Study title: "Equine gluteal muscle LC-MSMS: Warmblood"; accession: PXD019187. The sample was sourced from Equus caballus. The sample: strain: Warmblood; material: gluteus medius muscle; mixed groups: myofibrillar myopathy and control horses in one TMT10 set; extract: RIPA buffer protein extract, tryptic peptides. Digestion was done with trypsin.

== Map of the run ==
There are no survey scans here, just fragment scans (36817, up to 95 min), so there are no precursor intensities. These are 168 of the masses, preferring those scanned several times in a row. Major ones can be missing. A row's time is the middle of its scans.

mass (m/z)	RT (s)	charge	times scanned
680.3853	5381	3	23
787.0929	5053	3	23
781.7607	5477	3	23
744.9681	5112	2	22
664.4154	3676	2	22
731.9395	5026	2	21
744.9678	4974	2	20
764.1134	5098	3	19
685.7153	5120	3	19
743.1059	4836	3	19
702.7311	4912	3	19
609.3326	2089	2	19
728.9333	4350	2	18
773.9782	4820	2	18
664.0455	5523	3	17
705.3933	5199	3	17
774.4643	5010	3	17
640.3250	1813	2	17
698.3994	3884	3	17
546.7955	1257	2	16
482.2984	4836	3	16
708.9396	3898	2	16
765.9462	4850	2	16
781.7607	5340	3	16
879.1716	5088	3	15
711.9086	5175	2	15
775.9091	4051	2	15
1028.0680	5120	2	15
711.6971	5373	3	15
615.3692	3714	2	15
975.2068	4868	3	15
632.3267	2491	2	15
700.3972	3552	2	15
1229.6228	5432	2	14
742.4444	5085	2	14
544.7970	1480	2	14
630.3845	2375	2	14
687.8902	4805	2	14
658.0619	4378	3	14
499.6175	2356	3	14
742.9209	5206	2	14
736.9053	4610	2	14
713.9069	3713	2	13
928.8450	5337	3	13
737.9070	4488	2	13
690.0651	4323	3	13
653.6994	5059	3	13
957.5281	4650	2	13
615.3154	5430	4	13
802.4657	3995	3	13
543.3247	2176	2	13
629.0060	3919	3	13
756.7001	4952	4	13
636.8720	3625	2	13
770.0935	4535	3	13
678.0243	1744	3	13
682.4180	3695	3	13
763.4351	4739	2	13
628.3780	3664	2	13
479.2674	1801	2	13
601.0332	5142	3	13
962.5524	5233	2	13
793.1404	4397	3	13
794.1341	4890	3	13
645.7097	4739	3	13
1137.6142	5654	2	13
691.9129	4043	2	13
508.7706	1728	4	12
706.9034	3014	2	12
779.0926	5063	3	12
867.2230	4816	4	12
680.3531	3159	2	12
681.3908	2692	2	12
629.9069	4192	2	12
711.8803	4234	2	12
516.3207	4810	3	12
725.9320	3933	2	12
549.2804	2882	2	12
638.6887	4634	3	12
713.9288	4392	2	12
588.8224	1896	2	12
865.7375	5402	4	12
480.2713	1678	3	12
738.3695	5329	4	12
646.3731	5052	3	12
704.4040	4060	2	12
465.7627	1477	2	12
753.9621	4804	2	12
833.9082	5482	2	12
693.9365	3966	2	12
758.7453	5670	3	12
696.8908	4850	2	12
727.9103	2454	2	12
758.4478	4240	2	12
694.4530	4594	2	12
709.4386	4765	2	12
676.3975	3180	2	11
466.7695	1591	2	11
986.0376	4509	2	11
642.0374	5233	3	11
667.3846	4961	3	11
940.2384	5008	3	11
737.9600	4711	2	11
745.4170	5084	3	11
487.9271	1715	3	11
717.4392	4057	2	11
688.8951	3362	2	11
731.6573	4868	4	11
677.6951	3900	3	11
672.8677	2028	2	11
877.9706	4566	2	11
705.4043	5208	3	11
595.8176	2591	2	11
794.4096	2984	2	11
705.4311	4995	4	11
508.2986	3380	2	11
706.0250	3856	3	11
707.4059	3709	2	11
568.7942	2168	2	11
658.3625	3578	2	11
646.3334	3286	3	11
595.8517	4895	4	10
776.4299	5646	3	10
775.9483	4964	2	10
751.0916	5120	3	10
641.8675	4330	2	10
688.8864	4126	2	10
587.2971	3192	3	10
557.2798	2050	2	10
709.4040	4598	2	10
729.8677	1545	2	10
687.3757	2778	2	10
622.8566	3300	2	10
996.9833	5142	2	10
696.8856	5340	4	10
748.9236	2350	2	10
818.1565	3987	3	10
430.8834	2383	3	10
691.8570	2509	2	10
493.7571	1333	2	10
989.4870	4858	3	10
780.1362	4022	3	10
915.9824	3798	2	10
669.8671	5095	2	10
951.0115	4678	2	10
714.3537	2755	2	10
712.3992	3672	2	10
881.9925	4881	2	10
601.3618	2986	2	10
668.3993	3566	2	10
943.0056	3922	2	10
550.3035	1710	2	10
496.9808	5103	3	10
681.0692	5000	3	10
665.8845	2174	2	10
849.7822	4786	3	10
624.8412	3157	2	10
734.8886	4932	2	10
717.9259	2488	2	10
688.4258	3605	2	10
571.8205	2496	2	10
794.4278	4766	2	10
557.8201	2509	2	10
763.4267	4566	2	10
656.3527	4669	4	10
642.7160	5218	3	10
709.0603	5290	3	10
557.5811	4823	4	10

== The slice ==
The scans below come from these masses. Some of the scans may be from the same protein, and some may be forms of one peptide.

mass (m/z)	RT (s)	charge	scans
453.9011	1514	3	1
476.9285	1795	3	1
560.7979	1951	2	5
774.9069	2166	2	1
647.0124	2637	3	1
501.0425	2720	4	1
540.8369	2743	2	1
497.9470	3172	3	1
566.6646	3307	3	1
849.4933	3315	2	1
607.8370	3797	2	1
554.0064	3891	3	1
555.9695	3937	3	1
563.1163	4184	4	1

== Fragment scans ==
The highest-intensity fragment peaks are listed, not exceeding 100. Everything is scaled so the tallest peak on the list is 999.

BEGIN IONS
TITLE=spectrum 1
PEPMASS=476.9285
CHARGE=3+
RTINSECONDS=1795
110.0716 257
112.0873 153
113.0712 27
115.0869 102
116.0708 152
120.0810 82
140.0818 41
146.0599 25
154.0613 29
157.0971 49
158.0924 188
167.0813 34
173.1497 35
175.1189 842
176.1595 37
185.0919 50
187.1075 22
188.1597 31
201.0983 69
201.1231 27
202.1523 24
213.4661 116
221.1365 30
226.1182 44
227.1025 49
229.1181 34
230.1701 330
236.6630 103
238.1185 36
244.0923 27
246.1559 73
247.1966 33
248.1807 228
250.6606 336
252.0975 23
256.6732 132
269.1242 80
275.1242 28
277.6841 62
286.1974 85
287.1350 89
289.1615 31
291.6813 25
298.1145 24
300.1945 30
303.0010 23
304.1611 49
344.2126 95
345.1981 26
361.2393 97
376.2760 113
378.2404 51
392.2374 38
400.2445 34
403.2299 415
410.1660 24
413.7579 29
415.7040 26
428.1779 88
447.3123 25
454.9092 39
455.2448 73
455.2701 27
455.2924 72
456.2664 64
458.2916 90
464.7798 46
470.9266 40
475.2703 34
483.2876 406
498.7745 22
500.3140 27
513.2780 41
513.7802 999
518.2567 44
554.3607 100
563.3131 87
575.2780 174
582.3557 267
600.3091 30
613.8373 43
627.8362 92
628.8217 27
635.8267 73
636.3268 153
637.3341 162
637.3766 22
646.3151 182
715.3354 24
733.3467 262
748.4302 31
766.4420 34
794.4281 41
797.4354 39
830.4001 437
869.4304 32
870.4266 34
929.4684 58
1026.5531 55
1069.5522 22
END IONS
Best hit: [TMT6plex]-NRVPSAGDVER
Assignment confidence: near certain
Protein: Mitochondrial import receptor subunit TOM34 (TOMM34, F7C8U3)
Marked peaks: {"112.0873": "immonium R-NH3", "157.0971": "internal PS-CO", "158.0924": "y1-NH3", "167.0813": "internal PS-H2O", "175.1189": "y1", "185.0919": "internal PS", "201.1231": "internal VE-CO", "229.1181": "internal VE", "230.1701": "intact tag", "244.0923": "internal AGD", "250.6606": "b2 2+", "287.1350": "y2-NH3", "291.6813": "b3-NH3 2+", "300.1945": "b3 2+", "304.1611": "y2", "344.2126": "b1", "392.2374": "b5 2+", "403.2299": "y3", "415.7040": "y8 2+", "428.1779": "internal PSAGD", "456.2664": "b7 2+", "470.9266": "p-H2O 3+", "483.2876": "b2-NH3", "500.3140": "b2", "513.7802": "b8 2+", "518.2567": "y4", "563.3131": "b9 2+", "575.2780": "y5", "582.3557": "b3-NH3", "627.8362": "b10 2+", "646.3151": "y6", "715.3354": "y7-H2O", "733.3467": "y7", "766.4420": "b5-NH3", "830.4001": "y8", "929.4684": "y9", "1026.5531": "b8"}

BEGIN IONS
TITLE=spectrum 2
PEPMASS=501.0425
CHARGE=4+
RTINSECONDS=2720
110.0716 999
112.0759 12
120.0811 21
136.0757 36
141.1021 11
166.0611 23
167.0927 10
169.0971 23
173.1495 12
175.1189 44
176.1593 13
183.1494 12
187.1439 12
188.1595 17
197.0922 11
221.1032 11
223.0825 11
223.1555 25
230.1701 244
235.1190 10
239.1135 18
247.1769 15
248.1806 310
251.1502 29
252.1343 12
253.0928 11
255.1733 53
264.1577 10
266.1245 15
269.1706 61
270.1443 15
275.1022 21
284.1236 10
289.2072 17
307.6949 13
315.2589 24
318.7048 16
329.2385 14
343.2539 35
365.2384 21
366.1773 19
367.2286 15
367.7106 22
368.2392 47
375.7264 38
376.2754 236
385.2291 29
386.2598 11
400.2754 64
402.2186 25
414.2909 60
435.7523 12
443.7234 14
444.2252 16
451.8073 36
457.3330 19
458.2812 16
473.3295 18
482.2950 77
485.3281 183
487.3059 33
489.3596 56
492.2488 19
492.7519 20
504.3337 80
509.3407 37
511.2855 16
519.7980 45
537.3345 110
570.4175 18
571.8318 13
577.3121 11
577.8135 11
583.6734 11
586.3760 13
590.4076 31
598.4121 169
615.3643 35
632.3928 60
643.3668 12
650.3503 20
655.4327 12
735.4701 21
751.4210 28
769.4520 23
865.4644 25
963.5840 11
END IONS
Best hit: [TMT6plex]-IAAIHIDPATHQQK[TMT6plex]
Assignment confidence: near certain
Protein: Fatty acid synthase (FASN, F7DDN1)
Marked peaks: {"110.0716": "immonium H", "141.1021": "internal PA-CO", "169.0971": "internal PA", "221.1032": "internal TH-H2O", "223.1555": "internal IH-CO", "230.1701": "intact tag", "239.1135": "internal TH", "251.1502": "internal IH", "252.1343": "internal PAT-H2O", "266.1245": "internal HQ", "270.1443": "internal PAT", "284.1236": "internal DPA", "315.2589": "a1", "343.2539": "b1", "366.1773": "internal HID", "368.2392": "b5 2+", "376.2754": "y1", "385.2291": "y4 2+", "414.2909": "b2", "435.7523": "y5 2+", "457.3330": "a3", "482.2950": "b7 2+", "485.3281": "b3", "487.3059": "y2-NH3", "504.3337": "y2", "511.2855": "y7-NH3 2+", "519.7980": "y7 2+", "570.4175": "a4", "577.3121": "y8 2+", "577.8135": "y8 2+ 13C", "598.4121": "b4", "615.3643": "y3-NH3", "632.3928": "y3", "735.4701": "b5", "769.4520": "y4", "963.5840": "b7"}

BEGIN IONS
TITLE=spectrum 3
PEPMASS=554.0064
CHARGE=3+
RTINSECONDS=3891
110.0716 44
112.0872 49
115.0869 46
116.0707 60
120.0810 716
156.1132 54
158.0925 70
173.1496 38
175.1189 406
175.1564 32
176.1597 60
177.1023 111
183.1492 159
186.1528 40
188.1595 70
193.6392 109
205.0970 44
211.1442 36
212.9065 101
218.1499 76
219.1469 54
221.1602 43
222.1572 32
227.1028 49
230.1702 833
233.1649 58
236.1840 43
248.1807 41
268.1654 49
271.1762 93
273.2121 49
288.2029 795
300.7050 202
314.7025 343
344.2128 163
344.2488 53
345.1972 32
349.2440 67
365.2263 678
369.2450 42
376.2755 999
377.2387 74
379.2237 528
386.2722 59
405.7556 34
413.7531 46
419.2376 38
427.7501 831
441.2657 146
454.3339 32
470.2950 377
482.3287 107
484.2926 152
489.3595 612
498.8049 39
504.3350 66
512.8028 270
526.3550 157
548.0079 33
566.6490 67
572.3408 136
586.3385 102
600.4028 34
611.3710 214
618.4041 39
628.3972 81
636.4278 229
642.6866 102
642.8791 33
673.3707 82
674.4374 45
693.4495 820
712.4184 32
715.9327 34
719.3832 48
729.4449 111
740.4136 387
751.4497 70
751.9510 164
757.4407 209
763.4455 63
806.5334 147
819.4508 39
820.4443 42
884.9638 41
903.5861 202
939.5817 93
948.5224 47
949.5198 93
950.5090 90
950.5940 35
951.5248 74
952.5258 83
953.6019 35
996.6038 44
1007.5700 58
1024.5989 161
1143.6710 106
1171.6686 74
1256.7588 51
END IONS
Best hit: [TMT6plex]-M[Oxidation]GIHGLLGFIK[TMT6plex]
Assignment confidence: very likely
Protein: Exonuclease 1 (EXO1, A0A9L0TFM3)
Marked peaks: {"110.0716": "immonium H", "120.0810": "immonium F", "230.1702": "intact tag", "376.2755": "y1", "427.7501": "b6 2+", "484.2926": "b7 2+", "489.3595": "y2", "512.8028": "b8 2+", "548.0079": "p-H2O 3+", "586.3385": "b9 2+", "636.4278": "y3", "642.8791": "b10 2+", "693.4495": "y4", "806.5334": "y5", "903.5861": "b7-CH4SO", "996.6038": "a8", "1024.5989": "b8", "1143.6710": "a9", "1171.6686": "b9"}

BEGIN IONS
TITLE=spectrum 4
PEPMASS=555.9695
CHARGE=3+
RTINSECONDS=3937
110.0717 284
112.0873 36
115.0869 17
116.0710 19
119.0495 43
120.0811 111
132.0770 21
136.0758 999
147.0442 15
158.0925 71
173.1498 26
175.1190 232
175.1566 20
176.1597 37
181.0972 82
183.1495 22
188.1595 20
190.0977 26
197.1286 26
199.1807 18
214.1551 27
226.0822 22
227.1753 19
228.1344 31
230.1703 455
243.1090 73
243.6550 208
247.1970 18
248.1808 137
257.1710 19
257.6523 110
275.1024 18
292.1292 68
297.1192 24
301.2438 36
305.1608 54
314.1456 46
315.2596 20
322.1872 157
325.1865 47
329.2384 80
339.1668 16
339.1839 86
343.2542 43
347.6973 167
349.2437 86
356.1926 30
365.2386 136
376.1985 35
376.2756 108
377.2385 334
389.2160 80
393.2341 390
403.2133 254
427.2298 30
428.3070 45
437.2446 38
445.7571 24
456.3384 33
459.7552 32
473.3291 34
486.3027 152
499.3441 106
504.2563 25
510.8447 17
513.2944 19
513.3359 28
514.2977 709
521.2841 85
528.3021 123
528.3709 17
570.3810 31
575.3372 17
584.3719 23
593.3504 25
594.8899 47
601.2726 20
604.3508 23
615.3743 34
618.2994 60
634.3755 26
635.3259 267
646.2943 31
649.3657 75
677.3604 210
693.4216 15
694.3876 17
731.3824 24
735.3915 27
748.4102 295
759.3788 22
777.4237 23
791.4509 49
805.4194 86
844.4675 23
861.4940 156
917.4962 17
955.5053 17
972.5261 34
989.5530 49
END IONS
Best hit: [TMT6plex]-FHYQILNQAFR
Assignment confidence: near certain
Protein: Haloacid dehalogenase-like hydrolase domain-containing protein 2 (HDHD2, F6PRF1)
Marked peaks: {"110.0717": "immonium H", "112.0873": "immonium R-NH3", "120.0811": "immonium F", "136.0758": "immonium Y", "158.0925": "y1-NH3", "175.1190": "y1", "199.1807": "internal IL-CO", "227.1753": "internal IL", "228.1344": "internal LN", "230.1703": "intact tag", "243.1090": "internal NQ", "257.6523": "b2 2+", "292.1292": "internal YQ", "305.1608": "y2-NH3", "314.1456": "internal NQA", "322.1872": "y2", "339.1839": "b3 2+", "349.2437": "a1", "356.1926": "internal LNQ", "376.1985": "y3-NH3", "377.2385": "b1", "403.2133": "b4 2+", "427.2298": "internal LNQA", "459.7552": "b5 2+", "486.3027": "a2", "504.2563": "y4-NH3", "514.2977": "b2", "521.2841": "y4", "618.2994": "y5-NH3", "635.3259": "y5", "649.3657": "a3", "677.3604": "b3", "731.3824": "y6-NH3", "748.4102": "y6", "777.4237": "a4", "805.4194": "b4", "844.4675": "y7-NH3", "861.4940": "y7", "972.5261": "y8-NH3", "989.5530": "y8"}

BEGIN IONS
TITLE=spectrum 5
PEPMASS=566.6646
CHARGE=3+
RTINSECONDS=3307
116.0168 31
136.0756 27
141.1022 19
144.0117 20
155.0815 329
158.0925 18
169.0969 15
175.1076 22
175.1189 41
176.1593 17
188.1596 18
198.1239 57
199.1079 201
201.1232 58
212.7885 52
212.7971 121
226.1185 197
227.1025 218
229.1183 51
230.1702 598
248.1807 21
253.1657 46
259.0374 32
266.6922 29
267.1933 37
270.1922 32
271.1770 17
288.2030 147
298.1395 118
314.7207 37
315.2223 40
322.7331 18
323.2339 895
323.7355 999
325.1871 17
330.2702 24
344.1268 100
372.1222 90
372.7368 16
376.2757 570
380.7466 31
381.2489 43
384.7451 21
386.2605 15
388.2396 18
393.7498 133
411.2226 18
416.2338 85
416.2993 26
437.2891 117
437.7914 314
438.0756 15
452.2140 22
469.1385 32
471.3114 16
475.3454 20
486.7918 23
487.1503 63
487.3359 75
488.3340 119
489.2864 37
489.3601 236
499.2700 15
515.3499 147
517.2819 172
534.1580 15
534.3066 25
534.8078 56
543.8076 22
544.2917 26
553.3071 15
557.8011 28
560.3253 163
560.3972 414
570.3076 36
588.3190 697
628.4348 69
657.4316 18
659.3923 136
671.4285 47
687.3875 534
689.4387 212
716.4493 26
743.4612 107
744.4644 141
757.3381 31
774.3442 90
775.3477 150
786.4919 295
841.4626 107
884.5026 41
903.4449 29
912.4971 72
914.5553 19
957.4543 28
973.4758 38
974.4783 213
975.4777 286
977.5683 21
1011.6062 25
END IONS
Best hit: [TMT6plex]-GETAVPGAPEALK[TMT6plex]
Assignment confidence: near certain
Protein: Glycerol-3-phosphate phosphatase (PGP, F6ZBD7)
Marked peaks: {"226.1185": "internal PGA", "230.1702": "intact tag", "298.1395": "internal APE", "325.1871": "internal AVPG", "376.2757": "y1", "384.7451": "y5-H2O 2+", "388.2396": "a2", "393.7498": "y5 2+", "411.2226": "internal PEAL", "416.2338": "b2", "452.2140": "internal PGAPE", "489.2864": "a3", "489.3601": "y2", "499.2700": "b3-H2O", "517.2819": "b3", "560.3253": "a4", "560.3972": "y3", "570.3076": "b4-H2O", "588.3190": "b4", "659.3923": "a5", "671.4285": "y4-H2O", "687.3875": "b5", "689.4387": "y4", "786.4919": "y5", "841.4626": "b7", "884.5026": "a8", "912.4971": "b8", "914.5553": "y7", "1011.6062": "y8"}

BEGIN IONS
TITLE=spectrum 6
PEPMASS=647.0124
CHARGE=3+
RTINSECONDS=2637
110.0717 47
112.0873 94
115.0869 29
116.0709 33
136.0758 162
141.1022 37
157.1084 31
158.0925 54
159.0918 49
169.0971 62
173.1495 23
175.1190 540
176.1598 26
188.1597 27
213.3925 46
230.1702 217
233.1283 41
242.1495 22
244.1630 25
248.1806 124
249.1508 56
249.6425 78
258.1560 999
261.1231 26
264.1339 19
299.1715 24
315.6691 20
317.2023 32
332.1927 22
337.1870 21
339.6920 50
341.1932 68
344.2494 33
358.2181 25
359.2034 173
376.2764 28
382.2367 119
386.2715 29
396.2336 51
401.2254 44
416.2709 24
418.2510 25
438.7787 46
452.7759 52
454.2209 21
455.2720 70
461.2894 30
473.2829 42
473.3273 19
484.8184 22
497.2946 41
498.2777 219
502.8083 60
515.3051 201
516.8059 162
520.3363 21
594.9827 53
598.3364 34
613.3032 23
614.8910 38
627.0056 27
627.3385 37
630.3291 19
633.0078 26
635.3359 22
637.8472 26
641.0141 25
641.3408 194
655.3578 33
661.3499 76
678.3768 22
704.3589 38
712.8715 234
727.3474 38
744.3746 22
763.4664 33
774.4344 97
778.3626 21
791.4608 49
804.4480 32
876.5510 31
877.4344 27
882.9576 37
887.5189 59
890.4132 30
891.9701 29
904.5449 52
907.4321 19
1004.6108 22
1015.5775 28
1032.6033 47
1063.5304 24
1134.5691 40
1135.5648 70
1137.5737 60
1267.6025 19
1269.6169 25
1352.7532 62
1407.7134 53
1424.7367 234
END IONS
Best hit: [TMT6plex]-REYLLQYNDPSRR
Assignment confidence: very likely
Lower-ranked matches: [TMT6plex]-RYELLQYNDPSRR, long shot
These differ by one swap of neighbours.
Protein: NADH dehydrogenase [ubiquinone] 1 beta subcomplex subunit 4 (NDUFB4, A0A5F5Q3R4)
Marked peaks (top candidate): {"112.0873": "immonium R-NH3", "136.0758": "immonium Y", "157.1084": "y1-H2O", "158.0925": "y1-NH3", "175.1190": "y1", "230.1702": "intact tag", "242.1495": "internal LQ", "315.6691": "y5 2+", "339.6920": "b3 2+", "341.1932": "internal PSR", "386.2715": "b1", "396.2336": "b4 2+", "401.2254": "y3-NH3", "418.2510": "y3", "452.7759": "b5 2+", "454.2209": "y7 2+", "497.2946": "y4-H2O", "516.8059": "b6 2+", "598.3364": "b7 2+", "613.3032": "y5-NH3", "630.3291": "y5", "641.0141": "p-H2O 3+", "641.3408": "p-NH3 3+", "655.3578": "b8 2+", "661.3499": "b3-NH3", "678.3768": "b3", "704.3589": "b9-NH3 2+", "712.8715": "b9 2+", "727.3474": "y6-NH3", "744.3746": "y6", "763.4664": "a4", "774.4344": "b4-NH3", "791.4608": "b4", "876.5510": "a5", "882.9576": "b12 2+", "887.5189": "b5-NH3", "890.4132": "y7-NH3", "904.5449": "b5", "907.4321": "y7", "1004.6108": "a6", "1015.5775": "b6-NH3", "1032.6033": "b6", "1407.7134": "b9-NH3", "1424.7367": "b9"}

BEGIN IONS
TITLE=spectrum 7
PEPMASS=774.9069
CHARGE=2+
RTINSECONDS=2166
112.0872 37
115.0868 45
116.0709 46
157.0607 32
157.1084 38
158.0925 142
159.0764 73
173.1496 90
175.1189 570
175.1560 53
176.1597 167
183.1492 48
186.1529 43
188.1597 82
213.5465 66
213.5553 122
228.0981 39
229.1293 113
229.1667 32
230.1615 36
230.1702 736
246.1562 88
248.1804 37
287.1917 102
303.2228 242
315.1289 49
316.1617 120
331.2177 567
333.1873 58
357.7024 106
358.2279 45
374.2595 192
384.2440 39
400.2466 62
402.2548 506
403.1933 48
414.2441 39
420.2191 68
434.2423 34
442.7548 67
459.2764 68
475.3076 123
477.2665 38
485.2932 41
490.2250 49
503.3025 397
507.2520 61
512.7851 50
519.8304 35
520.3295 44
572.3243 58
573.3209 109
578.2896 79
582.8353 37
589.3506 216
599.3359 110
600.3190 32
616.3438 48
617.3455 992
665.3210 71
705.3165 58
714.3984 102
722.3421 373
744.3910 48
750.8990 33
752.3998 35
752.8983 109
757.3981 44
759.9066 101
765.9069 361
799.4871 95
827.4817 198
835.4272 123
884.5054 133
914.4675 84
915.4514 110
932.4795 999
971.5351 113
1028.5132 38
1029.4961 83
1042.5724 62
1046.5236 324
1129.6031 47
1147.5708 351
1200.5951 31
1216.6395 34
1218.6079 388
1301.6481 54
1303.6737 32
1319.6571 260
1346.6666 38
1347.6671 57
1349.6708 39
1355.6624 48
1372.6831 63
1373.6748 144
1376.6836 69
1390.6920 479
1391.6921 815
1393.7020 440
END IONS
Best hit: [TMT6plex]-TTSLQDGQSAVGR
Assignment confidence: toss-up
Lower-ranked matches: [TMT6plex]-TTSLQGDQSAVGR, long shot; [TMT6plex]-SEGLPVAPFMDR selected as M+1, long shot
Protein: Growth factor receptor-bound protein 14 (GRB14, F6U3U8), if the peptide is right
Marked peaks (top candidate): {"112.0872": "immonium R-NH3", "157.1084": "y1-H2O", "158.0925": "y1-NH3", "175.1189": "y1", "230.1702": "intact tag", "303.2228": "a1", "331.2177": "b1", "402.2548": "y4", "414.2441": "b2-H2O", "507.2520": "y10-NH3 2+", "599.3359": "y6-H2O", "600.3190": "y6-NH3", "617.3455": "y6", "765.9069": "p-H2O 2+", "914.4675": "b7-H2O", "915.4514": "b7-NH3", "932.4795": "b7", "1042.5724": "b8-H2O", "1129.6031": "b9-H2O", "1147.5708": "b9", "1200.5951": "b10-H2O", "1218.6079": "b10"}

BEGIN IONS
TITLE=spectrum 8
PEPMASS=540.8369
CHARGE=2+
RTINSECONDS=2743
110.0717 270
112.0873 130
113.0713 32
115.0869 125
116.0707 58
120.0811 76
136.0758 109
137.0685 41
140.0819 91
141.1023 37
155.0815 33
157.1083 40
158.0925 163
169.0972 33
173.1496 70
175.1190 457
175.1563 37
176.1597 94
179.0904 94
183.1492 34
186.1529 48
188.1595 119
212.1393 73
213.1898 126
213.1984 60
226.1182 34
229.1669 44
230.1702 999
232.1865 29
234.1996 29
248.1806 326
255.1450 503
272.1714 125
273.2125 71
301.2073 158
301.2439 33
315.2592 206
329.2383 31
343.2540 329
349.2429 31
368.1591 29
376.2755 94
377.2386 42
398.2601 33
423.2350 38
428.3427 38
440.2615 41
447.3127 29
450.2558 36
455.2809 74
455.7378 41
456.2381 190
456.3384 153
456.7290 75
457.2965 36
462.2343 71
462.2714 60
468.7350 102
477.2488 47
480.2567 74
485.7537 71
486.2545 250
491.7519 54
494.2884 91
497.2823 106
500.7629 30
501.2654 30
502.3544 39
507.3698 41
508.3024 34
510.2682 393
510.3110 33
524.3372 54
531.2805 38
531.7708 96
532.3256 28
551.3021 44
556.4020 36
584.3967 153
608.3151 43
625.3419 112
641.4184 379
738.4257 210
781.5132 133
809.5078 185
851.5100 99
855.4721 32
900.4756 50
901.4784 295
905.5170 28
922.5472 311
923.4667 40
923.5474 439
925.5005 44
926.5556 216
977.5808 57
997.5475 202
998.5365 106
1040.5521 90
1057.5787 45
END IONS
Best hit: [TMT6plex]-LPGAGALPR
Assignment confidence: toss-up
Lower-ranked matches: [TMT6plex]-LPQQLPR, toss-up; [TMT6plex]-LLAGPAPGR, long shot
Different peptides fit this precursor.
Protein: UDP-D-xylose:beta-D-glucoside alpha-1,3-D-xylosyltransferase (GXYLT2, A0A3Q2GTT2), if the peptide is right
Marked peaks (top candidate): {"112.0873": "immonium R-NH3", "157.1083": "y1-H2O", "158.0925": "y1-NH3", "175.1190": "y1", "230.1702": "intact tag", "255.1450": "y2-NH3", "272.1714": "y2", "315.2592": "a1", "343.2540": "b1", "532.3256": "p-NH3 2+", "738.4257": "y8", "781.5132": "a7", "809.5078": "b7"}

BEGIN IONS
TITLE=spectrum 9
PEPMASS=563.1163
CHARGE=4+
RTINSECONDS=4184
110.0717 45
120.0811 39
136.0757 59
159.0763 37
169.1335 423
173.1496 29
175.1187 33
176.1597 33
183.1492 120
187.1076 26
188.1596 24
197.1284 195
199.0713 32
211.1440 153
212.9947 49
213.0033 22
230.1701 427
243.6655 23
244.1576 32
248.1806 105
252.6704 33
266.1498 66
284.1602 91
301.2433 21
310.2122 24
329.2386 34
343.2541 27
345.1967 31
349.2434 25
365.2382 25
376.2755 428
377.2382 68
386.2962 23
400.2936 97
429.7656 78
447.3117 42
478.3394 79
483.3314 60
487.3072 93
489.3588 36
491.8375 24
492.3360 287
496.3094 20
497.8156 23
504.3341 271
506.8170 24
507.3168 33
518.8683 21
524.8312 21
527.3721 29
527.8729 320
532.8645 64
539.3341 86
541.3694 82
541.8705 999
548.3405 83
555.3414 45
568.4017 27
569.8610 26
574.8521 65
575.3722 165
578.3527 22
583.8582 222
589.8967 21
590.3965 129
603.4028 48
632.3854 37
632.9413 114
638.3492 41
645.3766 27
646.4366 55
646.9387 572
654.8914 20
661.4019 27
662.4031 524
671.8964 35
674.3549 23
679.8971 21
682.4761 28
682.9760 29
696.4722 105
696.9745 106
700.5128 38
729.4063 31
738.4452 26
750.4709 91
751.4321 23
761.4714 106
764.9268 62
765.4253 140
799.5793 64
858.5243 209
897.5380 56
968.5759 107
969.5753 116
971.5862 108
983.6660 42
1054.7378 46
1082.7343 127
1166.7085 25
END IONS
Best hit: [TMT6plex]-LK[TMT6plex]VPSVPLVPVSAQK[TMT6plex]
Assignment confidence: near certain
Protein: Mitochondrial import receptor subunit TOM34 (TOMM34, F7C8U3)
Marked peaks: {"159.0763": "internal SA", "169.1335": "internal VP-CO", "183.1492": "internal PL-CO", "187.1076": "internal SV", "197.1284": "internal VP", "211.1440": "internal PL", "230.1701": "intact tag", "244.1576": "y2-NH3 2+", "252.6704": "y2 2+", "266.1498": "internal VPS-H2O", "284.1602": "internal VPS", "310.2122": "internal VPL", "343.2541": "b1", "376.2755": "y1", "400.2936": "b3 2+", "429.7656": "y6 2+", "483.3314": "b5-H2O 2+", "487.3072": "y2-NH3", "492.3360": "b5 2+", "504.3341": "y2", "532.8645": "b6-H2O 2+", "541.8705": "b6 2+", "575.3722": "y3", "590.3965": "b7 2+", "645.3766": "y4-NH3", "646.9387": "b8 2+", "662.4031": "y4", "696.4722": "b9 2+", "696.9745": "b9 2+ 13C", "700.5128": "b2", "761.4714": "y5", "799.5793": "b3", "858.5243": "y6", "983.6660": "b5", "1054.7378": "a6", "1082.7343": "b6"}

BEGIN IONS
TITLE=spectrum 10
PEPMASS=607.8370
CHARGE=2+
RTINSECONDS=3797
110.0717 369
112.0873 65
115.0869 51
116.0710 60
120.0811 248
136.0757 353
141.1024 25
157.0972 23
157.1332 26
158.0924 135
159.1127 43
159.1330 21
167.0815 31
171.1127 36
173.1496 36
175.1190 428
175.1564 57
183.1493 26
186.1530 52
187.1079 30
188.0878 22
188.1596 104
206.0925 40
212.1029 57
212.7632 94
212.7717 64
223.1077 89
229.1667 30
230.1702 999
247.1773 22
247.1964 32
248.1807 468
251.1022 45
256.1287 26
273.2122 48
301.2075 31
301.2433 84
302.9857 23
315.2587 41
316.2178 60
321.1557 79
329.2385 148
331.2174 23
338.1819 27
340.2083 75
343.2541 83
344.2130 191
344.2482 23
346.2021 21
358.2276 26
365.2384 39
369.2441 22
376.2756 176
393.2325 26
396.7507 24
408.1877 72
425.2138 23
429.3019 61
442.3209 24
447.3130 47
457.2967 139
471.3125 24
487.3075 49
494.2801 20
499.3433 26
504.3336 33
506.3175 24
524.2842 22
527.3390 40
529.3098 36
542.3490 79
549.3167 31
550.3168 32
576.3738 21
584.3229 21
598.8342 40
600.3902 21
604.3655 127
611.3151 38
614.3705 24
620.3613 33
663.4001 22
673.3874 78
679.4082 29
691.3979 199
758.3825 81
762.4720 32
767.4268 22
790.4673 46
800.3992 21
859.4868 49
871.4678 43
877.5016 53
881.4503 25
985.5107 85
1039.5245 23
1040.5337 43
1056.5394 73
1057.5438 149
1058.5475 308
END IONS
Best hit: [TMT6plex]-NLFSVSYR
Assignment confidence: near certain
Protein: Pregnancy zone protein (LOC100061763, F6REX3)
Marked peaks: {"112.0873": "immonium R-NH3", "120.0811": "immonium F", "136.0757": "immonium Y", "158.0924": "y1-NH3", "175.1190": "y1", "230.1702": "intact tag", "316.2178": "a1", "321.1557": "y2-NH3", "338.1819": "y2", "344.2130": "b1", "408.1877": "y3-NH3", "425.2138": "y3", "429.3019": "a2", "457.2967": "b2", "524.2842": "y4", "576.3738": "a3", "598.8342": "p-H2O 2+", "604.3655": "b3", "611.3151": "y5", "663.4001": "a4", "673.3874": "b4-H2O", "691.3979": "b4", "758.3825": "y6", "762.4720": "a5", "790.4673": "b5", "859.4868": "b6-H2O", "871.4678": "y7", "877.5016": "b6"}

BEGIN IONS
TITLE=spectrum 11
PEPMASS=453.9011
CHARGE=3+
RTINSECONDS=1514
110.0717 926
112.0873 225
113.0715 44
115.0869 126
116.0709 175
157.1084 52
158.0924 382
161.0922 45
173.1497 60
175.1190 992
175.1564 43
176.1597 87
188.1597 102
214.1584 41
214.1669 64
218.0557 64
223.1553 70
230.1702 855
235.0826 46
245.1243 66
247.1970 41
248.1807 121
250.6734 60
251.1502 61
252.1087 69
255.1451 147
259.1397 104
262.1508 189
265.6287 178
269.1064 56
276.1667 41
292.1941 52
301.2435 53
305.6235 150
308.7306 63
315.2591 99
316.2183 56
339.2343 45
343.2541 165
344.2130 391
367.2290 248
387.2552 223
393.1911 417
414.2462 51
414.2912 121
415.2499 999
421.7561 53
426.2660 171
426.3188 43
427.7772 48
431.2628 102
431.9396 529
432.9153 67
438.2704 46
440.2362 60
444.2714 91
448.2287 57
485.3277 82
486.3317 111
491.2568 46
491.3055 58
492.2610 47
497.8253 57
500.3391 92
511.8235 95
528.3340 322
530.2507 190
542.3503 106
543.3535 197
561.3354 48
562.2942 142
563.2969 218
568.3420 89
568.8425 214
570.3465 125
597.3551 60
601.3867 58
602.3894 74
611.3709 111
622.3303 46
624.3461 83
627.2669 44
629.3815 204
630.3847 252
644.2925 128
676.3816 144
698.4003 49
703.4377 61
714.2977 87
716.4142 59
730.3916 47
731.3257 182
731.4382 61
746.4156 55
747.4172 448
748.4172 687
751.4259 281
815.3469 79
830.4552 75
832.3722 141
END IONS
Best hit: [TMT6plex]-NAITSNHMSR
Assignment confidence: near certain
Protein: Complement factor H (CFH, F6ZQ77)
Marked peaks: {"110.0717": "immonium H", "112.0873": "immonium R-NH3", "157.1084": "y1-H2O", "158.0924": "y1-NH3", "175.1190": "y1", "230.1702": "intact tag", "245.1243": "y2-NH3", "252.1087": "internal NH", "262.1508": "y2", "265.6287": "y4 2+", "269.1064": "internal HM", "316.2183": "a1", "344.2130": "b1", "387.2552": "a2", "393.1911": "y3", "415.2499": "b2", "448.2287": "p-NH3 3+", "500.3391": "a3", "528.3340": "b3", "530.2507": "y4", "601.3867": "a4", "611.3709": "b4-H2O", "627.2669": "y5-NH3", "629.3815": "b4", "644.2925": "y5", "698.4003": "b5-H2O", "714.2977": "y6-NH3", "716.4142": "b5", "731.3257": "y6", "815.3469": "y7-NH3", "830.4552": "b6", "832.3722": "y7"}

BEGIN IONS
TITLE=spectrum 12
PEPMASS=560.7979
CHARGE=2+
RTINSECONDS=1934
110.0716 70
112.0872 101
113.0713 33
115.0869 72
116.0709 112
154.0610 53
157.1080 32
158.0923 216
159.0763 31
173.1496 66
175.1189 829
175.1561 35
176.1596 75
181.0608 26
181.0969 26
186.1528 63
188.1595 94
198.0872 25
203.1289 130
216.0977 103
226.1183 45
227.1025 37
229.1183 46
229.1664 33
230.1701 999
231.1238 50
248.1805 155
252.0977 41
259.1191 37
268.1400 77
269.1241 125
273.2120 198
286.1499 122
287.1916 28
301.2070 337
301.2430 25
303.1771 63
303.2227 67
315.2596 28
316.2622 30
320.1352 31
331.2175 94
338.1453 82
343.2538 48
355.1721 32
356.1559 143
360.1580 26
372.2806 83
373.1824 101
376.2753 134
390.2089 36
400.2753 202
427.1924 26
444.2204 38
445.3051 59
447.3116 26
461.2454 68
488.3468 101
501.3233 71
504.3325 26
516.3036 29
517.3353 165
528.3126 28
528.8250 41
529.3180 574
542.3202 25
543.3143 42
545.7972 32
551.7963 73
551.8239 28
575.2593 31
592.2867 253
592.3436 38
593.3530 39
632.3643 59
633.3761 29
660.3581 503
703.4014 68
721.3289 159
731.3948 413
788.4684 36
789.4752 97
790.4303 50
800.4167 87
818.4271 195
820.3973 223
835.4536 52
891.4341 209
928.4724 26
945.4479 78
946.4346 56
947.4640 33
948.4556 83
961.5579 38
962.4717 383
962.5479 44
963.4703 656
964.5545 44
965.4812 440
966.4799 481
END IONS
Best hit: [TMT6plex]-AVEMASQR
Assignment confidence: near certain
Protein: Glycerol-3-phosphate phosphatase (PGP, F6ZBD7)
Marked peaks: {"112.0872": "immonium R-NH3", "157.1080": "y1-H2O", "158.0923": "y1-NH3", "159.0763": "internal AS", "175.1189": "y1", "198.0872": "internal SQ-H2O", "216.0977": "internal SQ", "229.1183": "internal VE", "230.1701": "intact tag", "231.1238": "y4 2+", "273.2120": "a1", "286.1499": "y2-NH3", "301.2070": "b1", "303.1771": "y2", "360.1580": "internal VEM", "372.2806": "a2", "373.1824": "y3-NH3", "390.2089": "y3", "400.2753": "b2", "444.2204": "y4-NH3", "461.2454": "y4", "501.3233": "a3", "529.3180": "b3", "551.7963": "p-H2O 2+", "575.2593": "y5-NH3", "592.2867": "y5", "632.3643": "a4", "633.3761": "a4 13C", "660.3581": "b4", "703.4014": "a5", "721.3289": "y6", "731.3948": "b5", "790.4303": "a6", "800.4167": "b6-H2O", "818.4271": "b6", "820.3973": "y7", "928.4724": "b7-H2O"}

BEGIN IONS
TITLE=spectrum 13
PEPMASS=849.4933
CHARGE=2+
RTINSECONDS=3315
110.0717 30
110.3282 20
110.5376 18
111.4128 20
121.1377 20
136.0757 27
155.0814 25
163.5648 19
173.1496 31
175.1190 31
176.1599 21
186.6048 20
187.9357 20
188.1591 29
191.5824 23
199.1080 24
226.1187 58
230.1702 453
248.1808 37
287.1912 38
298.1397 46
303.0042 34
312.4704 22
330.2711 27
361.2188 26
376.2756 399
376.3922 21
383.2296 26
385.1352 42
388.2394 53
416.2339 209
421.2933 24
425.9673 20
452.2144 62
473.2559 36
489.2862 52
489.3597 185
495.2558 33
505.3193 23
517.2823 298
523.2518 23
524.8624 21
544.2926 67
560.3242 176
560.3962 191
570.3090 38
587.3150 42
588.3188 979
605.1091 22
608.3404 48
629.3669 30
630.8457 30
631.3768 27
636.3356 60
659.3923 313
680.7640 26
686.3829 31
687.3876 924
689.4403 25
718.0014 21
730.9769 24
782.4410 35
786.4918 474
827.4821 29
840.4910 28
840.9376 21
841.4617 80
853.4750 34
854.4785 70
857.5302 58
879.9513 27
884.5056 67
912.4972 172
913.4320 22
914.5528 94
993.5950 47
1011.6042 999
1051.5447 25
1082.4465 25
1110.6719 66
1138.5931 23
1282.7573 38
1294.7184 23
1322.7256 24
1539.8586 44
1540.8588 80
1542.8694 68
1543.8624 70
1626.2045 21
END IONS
Same neutral mass as scan 5, in a different charge state and at about the same time. Shared peaks include that scan's b8, y1, y2, y3, y4, y5, y7 and y8.
Best hit: [TMT6plex]-GETAVPGAPEALK[TMT6plex]
Assignment confidence: near certain
Protein: Glycerol-3-phosphate phosphatase (PGP, F6ZBD7)
Marked peaks: {"155.0814": "internal PG", "226.1187": "internal PGA", "230.1702": "intact tag", "287.1912": "b1", "298.1397": "internal APE", "376.2756": "y1", "388.2394": "a2", "416.2339": "b2", "452.2144": "internal PGAPE", "489.2862": "a3", "489.3597": "y2", "517.2823": "b3", "523.2518": "internal PGAPEA", "560.3242": "a4", "560.3962": "y3", "570.3090": "b4-H2O", "588.3188": "b4", "659.3923": "a5", "687.3876": "b5", "689.4403": "y4", "786.4918": "y5", "840.4910": "p-H2O 2+", "841.4617": "b7", "857.5302": "y6", "884.5056": "a8", "912.4972": "b8", "914.5528": "y7", "993.5950": "y8-H2O", "1011.6042": "y8", "1110.6719": "y9", "1138.5931": "b10", "1282.7573": "y11", "1294.7184": "a12", "1322.7256": "b12"}

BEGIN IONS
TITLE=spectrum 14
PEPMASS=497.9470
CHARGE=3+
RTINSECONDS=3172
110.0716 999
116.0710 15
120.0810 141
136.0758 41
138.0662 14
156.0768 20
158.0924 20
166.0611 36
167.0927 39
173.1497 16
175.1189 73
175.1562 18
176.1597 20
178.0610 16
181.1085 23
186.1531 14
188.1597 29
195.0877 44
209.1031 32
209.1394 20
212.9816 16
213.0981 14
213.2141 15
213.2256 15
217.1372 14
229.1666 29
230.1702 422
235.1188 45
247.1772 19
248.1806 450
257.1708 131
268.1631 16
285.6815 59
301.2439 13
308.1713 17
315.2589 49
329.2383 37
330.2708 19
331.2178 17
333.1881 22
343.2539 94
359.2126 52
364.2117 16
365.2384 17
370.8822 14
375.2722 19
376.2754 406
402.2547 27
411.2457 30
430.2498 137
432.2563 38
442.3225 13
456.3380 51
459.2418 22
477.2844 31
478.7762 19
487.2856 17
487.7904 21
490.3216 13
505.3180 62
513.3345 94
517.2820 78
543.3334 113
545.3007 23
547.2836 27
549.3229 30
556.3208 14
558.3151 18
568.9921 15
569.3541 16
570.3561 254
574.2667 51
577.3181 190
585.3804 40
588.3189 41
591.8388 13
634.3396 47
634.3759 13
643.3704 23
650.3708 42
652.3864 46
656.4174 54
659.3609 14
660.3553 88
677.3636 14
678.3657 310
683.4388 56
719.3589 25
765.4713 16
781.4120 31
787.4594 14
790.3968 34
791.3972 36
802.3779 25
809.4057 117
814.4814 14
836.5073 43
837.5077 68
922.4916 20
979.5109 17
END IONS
Best hit: [TMT6plex]-EAFTMIGHK[TMT6plex]
Assignment confidence: near certain
Protein: Complement factor H (CFH, F6ZQ77)
Marked peaks: {"110.0716": "immonium H", "120.0810": "immonium F", "167.0927": "internal GH-CO", "195.0877": "internal GH", "230.1702": "intact tag", "257.1708": "y2 2+", "285.6815": "y3 2+", "308.1713": "internal IGH", "331.2178": "a1", "359.2126": "b1", "376.2754": "y1", "402.2547": "a2", "430.2498": "b2", "513.3345": "y2", "549.3229": "a3", "558.3151": "y8-H2O 2+", "570.3561": "y3", "577.3181": "b3", "650.3708": "a4", "660.3553": "b4-H2O", "678.3657": "b4", "683.4388": "y4", "781.4120": "a5", "791.3972": "b5-H2O", "809.4057": "b5", "814.4814": "y5", "922.4916": "b6", "979.5109": "b7"}

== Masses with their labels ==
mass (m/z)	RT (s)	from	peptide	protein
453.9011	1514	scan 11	[TMT6plex]-NAITSNHMSR	CFH
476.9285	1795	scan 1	[TMT6plex]-NRVPSAGDVER	TOMM34
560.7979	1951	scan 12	[TMT6plex]-AVEMASQR	PGP
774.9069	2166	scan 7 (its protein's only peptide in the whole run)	[TMT6plex]-TTSLQDGQSAVGR (only a guess)	GRB14, if the peptide is right (rests on one peptide)
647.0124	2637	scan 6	[TMT6plex]-REYLLQYNDPSRR	NDUFB4
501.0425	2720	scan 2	[TMT6plex]-IAAIHIDPATHQQK[TMT6plex]	FASN
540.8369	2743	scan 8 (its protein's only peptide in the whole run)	[TMT6plex]-LPGAGALPR (only a guess)	GXYLT2, if the peptide is right (rests on one peptide)
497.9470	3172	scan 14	[TMT6plex]-EAFTMIGHK[TMT6plex]	CFH
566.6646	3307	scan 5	[TMT6plex]-GETAVPGAPEALK[TMT6plex]	PGP
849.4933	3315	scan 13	[TMT6plex]-GETAVPGAPEALK[TMT6plex]	PGP
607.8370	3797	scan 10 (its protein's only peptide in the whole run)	[TMT6plex]-NLFSVSYR	Pregnancy zone protein (F6REX3) (rests on one peptide)
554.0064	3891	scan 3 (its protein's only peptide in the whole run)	[TMT6plex]-M[Oxidation]GIHGLLGFIK[TMT6plex]	EXO1 (rests on one peptide)
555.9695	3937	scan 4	[TMT6plex]-FHYQILNQAFR	HDHD2
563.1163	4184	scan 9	[TMT6plex]-LK[TMT6plex]VPSVPLVPVSAQK[TMT6plex]	TOMM34

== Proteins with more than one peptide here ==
- Scans 1 and 9: 2 peptides of Mitochondrial import receptor subunit TOM34 (TOMM34, F7C8U3). These scans cover residues 216-230 and 256-266 of its 383 residues.
- Scans 5, 12 and 13: 2 peptides of Glycerol-3-phosphate phosphatase (PGP, F6ZBD7). These scans cover residues 42-54 and 221-228 of its 468 residues.
- Scans 11 and 14: 2 peptides of Complement factor H (CFH, F6ZQ77). These scans cover residues 670-678 and 1011-1020 of its 1191 residues.